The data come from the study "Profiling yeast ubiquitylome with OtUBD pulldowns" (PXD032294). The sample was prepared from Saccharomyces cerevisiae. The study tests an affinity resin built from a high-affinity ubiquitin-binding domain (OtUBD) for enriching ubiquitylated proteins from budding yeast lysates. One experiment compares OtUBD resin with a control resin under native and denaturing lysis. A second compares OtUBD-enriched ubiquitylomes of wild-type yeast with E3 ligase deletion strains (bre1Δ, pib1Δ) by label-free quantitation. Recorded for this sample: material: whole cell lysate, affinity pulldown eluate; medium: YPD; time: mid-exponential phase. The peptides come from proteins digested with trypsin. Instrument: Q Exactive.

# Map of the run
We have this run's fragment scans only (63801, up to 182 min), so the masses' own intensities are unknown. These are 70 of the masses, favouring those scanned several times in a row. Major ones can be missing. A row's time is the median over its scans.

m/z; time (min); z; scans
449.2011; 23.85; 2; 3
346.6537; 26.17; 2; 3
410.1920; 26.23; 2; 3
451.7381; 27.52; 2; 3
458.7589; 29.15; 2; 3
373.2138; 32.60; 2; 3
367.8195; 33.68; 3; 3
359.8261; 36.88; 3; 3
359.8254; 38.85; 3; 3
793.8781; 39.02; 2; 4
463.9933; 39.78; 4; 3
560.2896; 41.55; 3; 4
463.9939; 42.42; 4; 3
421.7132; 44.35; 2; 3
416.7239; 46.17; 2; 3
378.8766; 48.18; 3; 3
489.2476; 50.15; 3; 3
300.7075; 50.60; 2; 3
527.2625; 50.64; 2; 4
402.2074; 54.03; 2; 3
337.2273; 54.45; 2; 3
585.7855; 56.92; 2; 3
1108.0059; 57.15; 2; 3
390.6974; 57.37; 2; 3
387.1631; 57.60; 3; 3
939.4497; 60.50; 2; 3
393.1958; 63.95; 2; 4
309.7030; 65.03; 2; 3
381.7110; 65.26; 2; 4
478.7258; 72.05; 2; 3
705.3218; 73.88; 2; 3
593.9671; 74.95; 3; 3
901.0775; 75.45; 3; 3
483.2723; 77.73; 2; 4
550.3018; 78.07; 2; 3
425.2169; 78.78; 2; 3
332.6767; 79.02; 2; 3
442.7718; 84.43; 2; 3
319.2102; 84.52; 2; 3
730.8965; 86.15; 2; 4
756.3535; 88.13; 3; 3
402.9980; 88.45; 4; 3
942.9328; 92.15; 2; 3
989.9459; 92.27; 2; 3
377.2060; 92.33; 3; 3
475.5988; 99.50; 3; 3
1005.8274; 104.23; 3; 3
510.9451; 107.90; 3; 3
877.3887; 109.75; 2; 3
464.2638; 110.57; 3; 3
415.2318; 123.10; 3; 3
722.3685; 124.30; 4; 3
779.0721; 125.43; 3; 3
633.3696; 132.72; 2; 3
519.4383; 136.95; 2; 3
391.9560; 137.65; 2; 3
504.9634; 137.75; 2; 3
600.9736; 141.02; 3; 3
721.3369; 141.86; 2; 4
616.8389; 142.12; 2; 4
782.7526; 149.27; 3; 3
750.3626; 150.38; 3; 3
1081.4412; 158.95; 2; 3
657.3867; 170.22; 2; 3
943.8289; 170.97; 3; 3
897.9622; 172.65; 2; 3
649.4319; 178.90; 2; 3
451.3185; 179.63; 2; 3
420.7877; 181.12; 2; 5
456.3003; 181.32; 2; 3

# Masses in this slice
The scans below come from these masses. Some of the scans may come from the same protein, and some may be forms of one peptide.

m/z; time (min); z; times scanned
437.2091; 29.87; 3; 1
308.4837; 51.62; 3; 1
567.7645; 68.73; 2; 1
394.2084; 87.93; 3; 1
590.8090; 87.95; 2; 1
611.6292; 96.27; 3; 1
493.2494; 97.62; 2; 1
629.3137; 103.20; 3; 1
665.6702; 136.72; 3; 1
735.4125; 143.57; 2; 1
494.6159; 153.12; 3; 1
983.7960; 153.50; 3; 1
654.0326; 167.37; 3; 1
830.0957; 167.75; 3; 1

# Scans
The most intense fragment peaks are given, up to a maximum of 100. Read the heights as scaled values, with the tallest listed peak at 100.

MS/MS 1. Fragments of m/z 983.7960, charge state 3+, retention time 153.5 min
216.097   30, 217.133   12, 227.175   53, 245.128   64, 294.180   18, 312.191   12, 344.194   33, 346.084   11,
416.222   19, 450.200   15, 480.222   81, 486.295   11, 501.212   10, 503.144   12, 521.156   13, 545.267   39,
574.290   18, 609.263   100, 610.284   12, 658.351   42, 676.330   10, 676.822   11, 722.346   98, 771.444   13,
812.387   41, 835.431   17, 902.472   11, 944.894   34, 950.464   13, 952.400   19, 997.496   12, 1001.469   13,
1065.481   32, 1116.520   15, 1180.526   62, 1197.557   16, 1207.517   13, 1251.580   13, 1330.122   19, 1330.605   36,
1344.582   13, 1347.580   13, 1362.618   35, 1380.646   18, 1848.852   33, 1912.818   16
Assigned peaks:
480.222 → y4
609.263 → y5 +E
722.346 → y6 +L
835.431 → y7 +L
950.464 → y8 +D
1065.481 → y9 +D
1180.526 → y10 +D
227.175 → b2 +LL
416.222 → y4-64
545.267 → y5-64
658.351 → y6-64
1116.520 → y10-64
294.180 → internal LPT-18
312.191 → internal LPT
346.084 → internal DDD
Interpretation: LLPTLFTDHPLNDEYDDDLLEGM[Oxidation]TR
How sure: 90%
Alternatives: -

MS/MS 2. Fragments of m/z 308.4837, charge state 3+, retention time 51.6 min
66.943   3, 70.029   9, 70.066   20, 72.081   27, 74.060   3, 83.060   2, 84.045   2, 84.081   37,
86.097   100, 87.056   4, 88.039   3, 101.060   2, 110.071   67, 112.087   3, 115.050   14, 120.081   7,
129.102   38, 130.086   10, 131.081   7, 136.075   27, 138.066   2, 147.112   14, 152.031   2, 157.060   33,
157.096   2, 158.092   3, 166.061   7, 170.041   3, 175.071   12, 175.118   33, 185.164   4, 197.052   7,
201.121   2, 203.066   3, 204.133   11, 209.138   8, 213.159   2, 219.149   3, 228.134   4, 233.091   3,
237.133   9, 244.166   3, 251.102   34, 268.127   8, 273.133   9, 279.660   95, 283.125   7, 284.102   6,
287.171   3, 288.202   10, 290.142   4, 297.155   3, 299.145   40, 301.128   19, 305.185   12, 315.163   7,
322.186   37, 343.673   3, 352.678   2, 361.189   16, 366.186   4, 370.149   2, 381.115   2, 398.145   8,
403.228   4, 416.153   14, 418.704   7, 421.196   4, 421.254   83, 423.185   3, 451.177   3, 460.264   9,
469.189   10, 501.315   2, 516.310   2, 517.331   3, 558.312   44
Assigned peaks:
175.118 → y1 +R
322.186 → y2 +F
421.254 → y3 +V
558.312 → y4 +H
279.660 → y4^2+
361.189 → y5^2+ +Y
418.704 → y6^2+ +D
203.066 → b2 +SD
158.092 → y1-17
352.678 → y5-17^2+
175.071 → a2
209.138 → internal HV-28
237.133 → internal HV
273.133 → internal YH-28
301.128 → internal YH
416.153 → internal DYH
72.081 → V immonium
88.039 → D immonium
110.071 → H immonium
112.087 → R-17 immonium
120.081 → F immonium
136.075 → Y immonium
Interpretation: SDYHVFR
How sure: 99%
Alternatives: -

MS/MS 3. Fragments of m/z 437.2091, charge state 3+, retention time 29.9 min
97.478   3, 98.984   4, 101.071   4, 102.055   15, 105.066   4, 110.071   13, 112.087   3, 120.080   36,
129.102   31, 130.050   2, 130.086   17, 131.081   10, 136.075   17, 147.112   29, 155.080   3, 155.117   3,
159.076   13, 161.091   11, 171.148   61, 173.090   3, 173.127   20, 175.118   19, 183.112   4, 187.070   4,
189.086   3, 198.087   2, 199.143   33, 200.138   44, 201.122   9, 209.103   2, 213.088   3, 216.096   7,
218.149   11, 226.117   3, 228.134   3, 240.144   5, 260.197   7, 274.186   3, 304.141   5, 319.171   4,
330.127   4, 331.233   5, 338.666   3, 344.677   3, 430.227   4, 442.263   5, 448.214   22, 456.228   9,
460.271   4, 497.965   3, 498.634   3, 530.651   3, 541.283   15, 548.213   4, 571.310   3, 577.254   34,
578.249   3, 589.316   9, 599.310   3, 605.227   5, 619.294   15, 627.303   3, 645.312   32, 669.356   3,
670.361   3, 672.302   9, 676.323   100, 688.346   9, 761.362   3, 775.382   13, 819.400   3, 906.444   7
Assigned peaks:
175.118 → y1 +R
456.228 → y4 +GHS
619.294 → y5 +Y
819.400 → y7 +SI
906.444 → y8 +S
189.086 → b2 +TS
578.249 → b6
161.091 → a2
101.071 → Q immonium
110.071 → H immonium
112.087 → R-17 immonium
136.075 → Y immonium
Interpretation: TSSQSSIYGHSR
How sure: 90%
Alternatives: -
Probable co-eluting peptide: RM[Oxidation]EDGDEEALK, charge 3, m/z 436.86; its peaks: y1 147.112, y2 260.197, b2 304.141, y3 331.233, b4 548.213, y5 589.316, y7 761.362

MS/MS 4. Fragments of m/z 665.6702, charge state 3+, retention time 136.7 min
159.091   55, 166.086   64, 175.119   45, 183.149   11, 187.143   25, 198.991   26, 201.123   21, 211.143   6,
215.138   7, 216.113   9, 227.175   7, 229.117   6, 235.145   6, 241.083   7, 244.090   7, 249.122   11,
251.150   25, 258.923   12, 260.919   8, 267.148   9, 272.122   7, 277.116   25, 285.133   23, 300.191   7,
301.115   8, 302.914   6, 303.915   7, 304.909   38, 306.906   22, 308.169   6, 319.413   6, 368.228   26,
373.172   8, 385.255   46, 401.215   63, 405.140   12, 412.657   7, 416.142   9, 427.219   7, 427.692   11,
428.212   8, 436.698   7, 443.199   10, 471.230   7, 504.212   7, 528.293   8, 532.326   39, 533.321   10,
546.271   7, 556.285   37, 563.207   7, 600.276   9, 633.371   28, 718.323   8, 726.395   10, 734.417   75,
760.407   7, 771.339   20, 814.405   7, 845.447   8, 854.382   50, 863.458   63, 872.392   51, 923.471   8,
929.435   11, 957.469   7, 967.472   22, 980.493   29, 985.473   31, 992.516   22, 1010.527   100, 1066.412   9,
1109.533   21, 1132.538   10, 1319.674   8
Assigned peaks:
175.119 → y1 +R
385.255 → y3 +PI
532.326 → y4 +F
633.371 → y5 +T
734.417 → y6 +T
863.458 → y7 +E
1010.527 → y8 +F
251.150 → b2 +LH
308.169 → b3 +G
471.230 → b4 +Y
600.276 → b5 +E
771.339 → b7 +GN
872.392 → b8 +T
436.698 → b8^2+
985.473 → b9 +L
1132.538 → b10 +F
368.228 → y3-17
845.447 → y7-18
992.516 → y8-18
854.382 → b8-18
427.692 → b8-18^2+
967.472 → b9-18
183.149 → internal PI-28
187.143 → internal TL-28
211.143 → internal PI
215.138 → internal TL
249.122 → internal TF
277.116 → internal FE
301.115 → internal EGN
Interpretation: LHGYEGNTLFETTFPIR
How sure: 99%
Alternatives: -

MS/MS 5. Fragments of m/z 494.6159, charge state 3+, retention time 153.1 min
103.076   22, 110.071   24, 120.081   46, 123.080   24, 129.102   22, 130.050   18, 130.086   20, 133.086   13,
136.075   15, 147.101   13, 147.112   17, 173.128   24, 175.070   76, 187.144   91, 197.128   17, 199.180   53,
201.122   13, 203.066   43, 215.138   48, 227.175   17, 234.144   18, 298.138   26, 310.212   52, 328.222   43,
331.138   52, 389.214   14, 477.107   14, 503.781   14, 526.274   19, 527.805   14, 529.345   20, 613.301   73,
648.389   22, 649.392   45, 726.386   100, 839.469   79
Assigned peaks:
147.112 → y1 +K
389.214 → y3 +NQ
526.274 → y4 +H
613.301 → y5 +S
726.386 → y6 +L
839.469 → y7 +L
203.066 → b2 +DS
129.102 → y1-18
130.086 → y1-17
298.138 → b3-18
175.070 → a2
173.128 → internal SL-28
187.144 → internal LT-28
197.128 → internal LT-18
199.180 → internal LL-28
201.122 → internal SL
215.138 → internal LT
227.175 → internal LL
310.212 → internal LLT-18
328.222 → internal LLT
110.071 → H immonium
Interpretation: DSLLTLLLSHNQK
How sure: 99%
Alternatives: -

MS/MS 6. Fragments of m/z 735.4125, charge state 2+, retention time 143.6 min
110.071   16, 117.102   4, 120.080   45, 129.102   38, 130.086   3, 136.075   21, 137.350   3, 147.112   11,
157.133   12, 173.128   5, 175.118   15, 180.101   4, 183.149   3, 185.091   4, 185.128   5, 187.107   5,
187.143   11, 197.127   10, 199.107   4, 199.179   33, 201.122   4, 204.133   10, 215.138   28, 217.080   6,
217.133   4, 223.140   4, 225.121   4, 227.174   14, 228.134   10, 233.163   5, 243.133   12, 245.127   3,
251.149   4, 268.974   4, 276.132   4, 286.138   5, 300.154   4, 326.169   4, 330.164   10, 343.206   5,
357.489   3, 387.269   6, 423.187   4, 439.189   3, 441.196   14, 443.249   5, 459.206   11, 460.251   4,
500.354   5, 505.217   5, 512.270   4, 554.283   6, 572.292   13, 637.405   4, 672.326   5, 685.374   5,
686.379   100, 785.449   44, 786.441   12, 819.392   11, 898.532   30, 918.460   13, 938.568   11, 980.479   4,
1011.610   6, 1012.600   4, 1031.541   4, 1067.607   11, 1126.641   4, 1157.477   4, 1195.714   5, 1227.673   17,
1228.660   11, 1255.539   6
Assigned peaks:
175.118 → y1 +R
686.379 → y6
785.449 → y7 +V
898.532 → y8 +L
1011.610 → y9 +L
1126.641 → y10 +D
243.133 → b2 +EI
459.206 → b4 +TD
572.292 → b5 +L
685.374 → b6 +L
225.121 → b2-18
326.169 → b3-18
441.196 → b4-18
554.283 → b5-18
215.138 → a2
330.164 → internal ITD
443.249 → internal ITDL
512.270 → internal PAELT
Interpretation: EITDLLVPAELTR
How sure: 99%
Alternatives: -
Probable co-eluting peptide: YGFAIVFPDTSPR, charge 2, m/z 735.37; its peaks: y4 460.251, y6 672.326, y7 819.392, y8 918.460, y9 1031.541

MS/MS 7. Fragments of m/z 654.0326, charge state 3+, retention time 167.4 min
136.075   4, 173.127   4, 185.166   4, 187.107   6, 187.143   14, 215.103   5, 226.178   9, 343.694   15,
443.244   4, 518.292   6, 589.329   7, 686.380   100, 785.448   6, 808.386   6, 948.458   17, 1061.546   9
Assigned peaks:
518.292 → y4
589.329 → y5 +A
686.380 → y6 +P
343.694 → y6^2+
785.448 → y7 +V
215.103 → b2 +DV
948.458 → b8
1061.546 → b9 +L
187.107 → a2
Interpretation: DVFKEITDLLVPAELTR as its M+1 isotope
How sure: 90%
Alternatives: -

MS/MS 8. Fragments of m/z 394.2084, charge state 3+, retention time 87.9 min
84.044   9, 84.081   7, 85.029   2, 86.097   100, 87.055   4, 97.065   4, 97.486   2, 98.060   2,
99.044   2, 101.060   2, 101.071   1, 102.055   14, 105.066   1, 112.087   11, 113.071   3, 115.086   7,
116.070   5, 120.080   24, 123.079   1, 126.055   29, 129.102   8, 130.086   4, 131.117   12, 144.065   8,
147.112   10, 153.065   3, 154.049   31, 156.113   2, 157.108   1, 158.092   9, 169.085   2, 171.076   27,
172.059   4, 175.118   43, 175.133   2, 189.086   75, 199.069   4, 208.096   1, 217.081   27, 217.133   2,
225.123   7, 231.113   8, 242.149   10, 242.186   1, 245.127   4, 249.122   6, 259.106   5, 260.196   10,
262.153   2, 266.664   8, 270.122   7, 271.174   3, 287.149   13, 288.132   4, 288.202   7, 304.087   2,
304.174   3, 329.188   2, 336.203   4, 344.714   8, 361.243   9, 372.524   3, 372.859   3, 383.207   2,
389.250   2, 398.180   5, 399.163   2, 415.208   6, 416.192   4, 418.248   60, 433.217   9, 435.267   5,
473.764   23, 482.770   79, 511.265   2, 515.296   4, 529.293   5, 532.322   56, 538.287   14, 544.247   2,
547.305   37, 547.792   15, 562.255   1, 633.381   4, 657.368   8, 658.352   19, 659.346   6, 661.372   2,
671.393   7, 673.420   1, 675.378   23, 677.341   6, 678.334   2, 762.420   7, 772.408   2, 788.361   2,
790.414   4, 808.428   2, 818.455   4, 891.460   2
Assigned peaks:
175.118 → y1 +R
288.202 → y2 +I
435.267 → y3 +F
532.322 → y4 +P
266.664 → y4^2+
344.714 → y5^2+ +R
418.248 → y6^2+ +F
482.770 → y7^2+ +E
217.081 → b2 +SE
157.108 → y1-18
158.092 → y1-17
271.174 → y2-17
515.296 → y4-17
671.393 → y5-17
336.203 → y5-17^2+
473.764 → y7-18^2+
538.287 → y8-18^2+
199.069 → b2-18
189.086 → a2
217.133 → internal PF-28
245.127 → internal PF
304.174 → internal FR
415.208 → internal EFR-18
433.217 → internal EFR
84.044 → E-18 immonium
86.097 → L/I immonium
102.055 → E immonium
112.087 → R-17 immonium
120.080 → F immonium
Interpretation: SEEFRPFIR
How sure: 99%
Alternatives: -

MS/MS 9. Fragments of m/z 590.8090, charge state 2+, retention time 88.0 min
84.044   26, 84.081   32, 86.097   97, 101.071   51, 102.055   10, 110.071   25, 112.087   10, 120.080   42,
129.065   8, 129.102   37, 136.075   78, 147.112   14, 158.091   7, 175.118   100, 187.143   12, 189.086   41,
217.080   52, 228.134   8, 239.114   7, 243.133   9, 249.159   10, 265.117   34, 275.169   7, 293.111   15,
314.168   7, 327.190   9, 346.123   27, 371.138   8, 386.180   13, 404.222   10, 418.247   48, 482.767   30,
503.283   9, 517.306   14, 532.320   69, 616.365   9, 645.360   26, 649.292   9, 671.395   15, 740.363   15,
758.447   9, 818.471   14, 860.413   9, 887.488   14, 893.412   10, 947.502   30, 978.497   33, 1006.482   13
The same neutral mass as scan 8, at another charge and at about the same time. Shared peaks include scan 8's b2, y1, y4, y6^2+ and y7^2+.
Assigned peaks:
175.118 → y1 +R
532.320 → y4 +PFI
418.247 → y6^2+ +FR
482.767 → y7^2+ +E
217.080 → b2 +SE
346.123 → b3 +E
649.292 → b5 +FR
893.412 → b7 +PF
1006.482 → b8 +I
158.091 → y1-17
671.395 → y5-17
818.471 → y6-17
947.502 → y7-17
189.086 → a2
978.497 → a8
84.044 → E-18 immonium
86.097 → L/I immonium
102.055 → E immonium
112.087 → R-17 immonium
120.080 → F immonium
Interpretation: SEEFRPFIR
How sure: 99%
Alternatives: -
Probable co-eluting peptide: YEELQITAGR, charge 2, m/z 590.30; its peaks: b2 293.111, y4 404.222, y5 517.306, y6 645.360, y7 758.447, y8 887.488

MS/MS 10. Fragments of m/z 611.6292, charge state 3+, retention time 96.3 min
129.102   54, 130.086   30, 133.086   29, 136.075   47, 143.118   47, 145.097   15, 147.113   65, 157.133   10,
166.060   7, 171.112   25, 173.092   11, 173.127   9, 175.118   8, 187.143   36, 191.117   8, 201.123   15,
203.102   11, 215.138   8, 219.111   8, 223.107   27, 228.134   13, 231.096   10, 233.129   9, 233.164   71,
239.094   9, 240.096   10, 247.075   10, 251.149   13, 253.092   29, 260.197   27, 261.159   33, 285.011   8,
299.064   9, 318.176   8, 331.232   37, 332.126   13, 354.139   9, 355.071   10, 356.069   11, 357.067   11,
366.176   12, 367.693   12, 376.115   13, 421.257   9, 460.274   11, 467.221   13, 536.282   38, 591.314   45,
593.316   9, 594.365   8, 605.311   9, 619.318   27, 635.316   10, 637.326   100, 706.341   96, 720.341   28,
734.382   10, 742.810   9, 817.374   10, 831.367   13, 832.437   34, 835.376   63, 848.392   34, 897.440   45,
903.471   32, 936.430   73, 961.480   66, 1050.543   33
Assigned peaks:
147.113 → y1 +K
260.197 → y2 +L
331.232 → y3 +A
460.274 → y4 +E
591.314 → y5 +M
706.341 → y6 +D
835.376 → y7 +E
936.430 → y8 +T
171.112 → b2 +AV
421.257 → b4 +IH
536.282 → b5 +D
637.326 → b6 +T
734.382 → b7 +P
367.693 → b7^2+
897.440 → b8 +Y
129.102 → y1-18
130.086 → y1-17
817.374 → y7-18
619.318 → b6-18
742.810 → b13-18^2+
143.118 → a2
203.102 → internal TE-28
231.096 → internal TE
247.075 → internal DM
251.149 → internal IH
253.092 → internal HD
332.126 → internal MEA
354.139 → internal HDT
366.176 → internal IHD
376.115 → internal EDM
467.221 → internal IHDT
136.075 → Y immonium
Interpretation: AVIHDTPYTEDMEALK
How sure: 99%
Alternatives: -

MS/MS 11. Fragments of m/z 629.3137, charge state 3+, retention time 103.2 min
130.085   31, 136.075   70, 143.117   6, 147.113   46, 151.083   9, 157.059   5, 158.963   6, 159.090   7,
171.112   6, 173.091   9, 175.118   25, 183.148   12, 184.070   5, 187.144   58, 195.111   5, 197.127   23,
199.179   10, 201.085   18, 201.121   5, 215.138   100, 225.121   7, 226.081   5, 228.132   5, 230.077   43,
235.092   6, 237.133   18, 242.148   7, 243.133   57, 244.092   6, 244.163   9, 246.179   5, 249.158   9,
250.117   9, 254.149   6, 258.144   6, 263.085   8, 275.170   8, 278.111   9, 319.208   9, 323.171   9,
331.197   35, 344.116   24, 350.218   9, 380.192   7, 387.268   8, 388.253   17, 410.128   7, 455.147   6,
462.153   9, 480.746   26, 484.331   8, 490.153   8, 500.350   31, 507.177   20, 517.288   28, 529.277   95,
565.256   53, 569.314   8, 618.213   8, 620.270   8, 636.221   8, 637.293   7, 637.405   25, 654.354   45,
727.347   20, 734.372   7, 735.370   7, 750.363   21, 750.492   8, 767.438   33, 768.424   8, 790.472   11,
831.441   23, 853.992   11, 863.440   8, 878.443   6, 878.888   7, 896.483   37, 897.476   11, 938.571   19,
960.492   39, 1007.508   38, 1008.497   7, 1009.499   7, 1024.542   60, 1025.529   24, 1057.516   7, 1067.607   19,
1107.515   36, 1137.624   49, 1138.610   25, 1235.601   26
Assigned peaks:
147.113 → y1 +K
275.170 → y2 +Q
388.253 → y3 +L
654.354 → y5 +HE
767.438 → y6 +I
896.483 → y7 +E
1024.542 → y8 +Q
1137.624 → y9 +I
569.314 → y9^2+
243.133 → b2 +IE
130.085 → y1-17
258.144 → y2-17
1007.508 → y8-17
225.121 → b2-18
215.138 → a2
380.192 → internal EIH
136.075 → Y immonium
Interpretation: IENDNYIQEIHELQK
How sure: 99%
Alternatives: -

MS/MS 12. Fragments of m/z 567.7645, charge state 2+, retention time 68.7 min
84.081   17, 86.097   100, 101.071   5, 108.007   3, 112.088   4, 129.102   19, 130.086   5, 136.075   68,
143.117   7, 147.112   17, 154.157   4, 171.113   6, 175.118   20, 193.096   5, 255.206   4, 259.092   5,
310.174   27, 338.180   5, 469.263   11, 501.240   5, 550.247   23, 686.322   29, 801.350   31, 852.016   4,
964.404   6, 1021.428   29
Assigned peaks:
175.118 → y1 +R
338.180 → y2 +Y
501.240 → y3 +Y
686.322 → y5 +GQ
801.350 → y6 +D
964.404 → y7 +Y
1021.428 → y8 +G
171.113 → b2 +LG
143.117 → a2
86.097 → L/I immonium
101.071 → Q immonium
112.088 → R-17 immonium
136.075 → Y immonium
Interpretation: LGYDGQYYR
How sure: 99%
Alternatives: -

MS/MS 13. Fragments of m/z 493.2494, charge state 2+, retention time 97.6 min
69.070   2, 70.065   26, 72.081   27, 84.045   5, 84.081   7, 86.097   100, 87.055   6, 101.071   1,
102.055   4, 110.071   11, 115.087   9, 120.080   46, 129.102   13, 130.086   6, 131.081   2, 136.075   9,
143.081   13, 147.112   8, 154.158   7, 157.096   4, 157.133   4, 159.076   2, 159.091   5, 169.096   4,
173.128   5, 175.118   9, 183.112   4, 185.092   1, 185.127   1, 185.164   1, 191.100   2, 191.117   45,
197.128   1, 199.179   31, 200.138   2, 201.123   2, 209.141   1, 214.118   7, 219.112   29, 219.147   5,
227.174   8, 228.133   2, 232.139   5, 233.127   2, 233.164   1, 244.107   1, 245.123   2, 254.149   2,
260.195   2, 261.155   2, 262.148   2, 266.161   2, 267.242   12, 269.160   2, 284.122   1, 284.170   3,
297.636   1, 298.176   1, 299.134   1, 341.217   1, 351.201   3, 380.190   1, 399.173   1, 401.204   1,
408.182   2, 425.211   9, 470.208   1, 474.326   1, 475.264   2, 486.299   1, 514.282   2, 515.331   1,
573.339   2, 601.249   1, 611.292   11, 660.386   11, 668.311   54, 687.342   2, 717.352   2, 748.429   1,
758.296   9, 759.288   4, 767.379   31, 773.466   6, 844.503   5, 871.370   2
Assigned peaks:
175.118 → y1 +R
262.148 → y2 +S
425.211 → y3 +Y
611.292 → y4 +W
668.311 → y5 +G
767.379 → y6 +V
219.112 → b2 +AF
245.123 → y2-17
408.182 → y3-17
297.636 → y4-17^2+
191.117 → a2
129.102 → internal VG-28
157.096 → internal VG
244.107 → internal GW
72.081 → V immonium
120.080 → F immonium
136.075 → Y immonium
159.091 → W immonium
Interpretation: AFVGWYSR
How sure: 99%
Alternatives: -

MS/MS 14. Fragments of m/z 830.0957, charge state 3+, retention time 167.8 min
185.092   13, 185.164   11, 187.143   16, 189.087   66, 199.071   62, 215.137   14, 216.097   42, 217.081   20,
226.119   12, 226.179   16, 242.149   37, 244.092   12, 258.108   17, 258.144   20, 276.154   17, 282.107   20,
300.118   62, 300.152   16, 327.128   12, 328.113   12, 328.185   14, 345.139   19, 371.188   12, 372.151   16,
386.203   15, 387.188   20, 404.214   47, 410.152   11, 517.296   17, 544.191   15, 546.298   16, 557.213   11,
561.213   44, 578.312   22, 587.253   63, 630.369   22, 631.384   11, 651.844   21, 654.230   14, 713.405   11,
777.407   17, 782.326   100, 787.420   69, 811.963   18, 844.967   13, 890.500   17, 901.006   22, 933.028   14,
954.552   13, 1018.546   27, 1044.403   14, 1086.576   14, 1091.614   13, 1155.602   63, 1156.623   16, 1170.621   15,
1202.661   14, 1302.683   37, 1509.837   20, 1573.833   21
Assigned peaks:
276.154 → y2 +EK
404.214 → y3 +Q
517.296 → y4 +L
777.407 → y6 +M[Oxidation]L
890.500 → y7 +L
1018.546 → y8 +Q
578.312 → y9^2+ +H
1302.683 → y10 +F
651.844 → y10^2+
1573.833 → y13 +SAL
787.420 → y13^2+
217.081 → b2 +DT
561.213 → b5 +TNE
258.144 → y2-18
386.203 → y3-18
387.188 → y3-17
954.552 → y8-64
1091.614 → y9-64
1509.837 → y13-64
199.071 → b2-18
300.118 → b3-18
544.191 → b5-17
189.087 → a2
216.097 → internal TN
242.149 → internal QL
244.092 → internal NE
258.108 → internal EQ
327.128 → internal TNE-18
345.139 → internal TNE
371.188 → internal EQL
372.151 → internal NEQ
Interpretation: DTTNEQLISALFHQLM[Oxidation]LLQEK
How sure: 99%
Alternatives: -

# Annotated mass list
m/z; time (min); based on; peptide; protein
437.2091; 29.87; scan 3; TSSQSSIYGHSR; SSD1
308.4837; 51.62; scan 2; SDYHVFR; CDC33
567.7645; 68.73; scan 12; LGYDGQYYR; NGL2
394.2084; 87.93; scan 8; SEEFRPFIR; RER1
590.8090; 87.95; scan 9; SEEFRPFIR; RER1
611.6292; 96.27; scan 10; AVIHDTPYTEDMEALK; SSD1
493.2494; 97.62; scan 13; AFVGWYSR; MTR10
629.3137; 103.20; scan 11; IENDNYIQEIHELQK; SSD1
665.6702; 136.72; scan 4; LHGYEGNTLFETTFPIR; PNP1
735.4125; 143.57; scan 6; EITDLLVPAELTR; ORC2
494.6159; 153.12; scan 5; DSLLTLLLSHNQK; MTR10
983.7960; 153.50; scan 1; LLPTLFTDHPLNDEYDDDLLEGM[Oxidation]TR; MTR10
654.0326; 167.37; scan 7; DVFKEITDLLVPAELTR as its M+1 isotope; ORC2
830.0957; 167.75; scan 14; DTTNEQLISALFHQLM[Oxidation]LLQEK; MTR10

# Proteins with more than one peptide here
- Scans 1, 5, 13 and 14: 4 peptides of mRNA transport regulator MTR10 (MTR10, Q99189). These scans cover residues 89-101, 262-307 and 957-964 of its 972 residues.
- Scans 3, 10 and 11: 3 peptides of Protein SSD1 (SSD1, P24276). These scans cover residues 150-161, 1012-1027 and 1208-1222 of its 1250 residues.
- Scans 6 and 7: 2 peptides of Origin recognition complex subunit 2 (ORC2, P32833). These scans cover residues 374-390 of its 620 residues.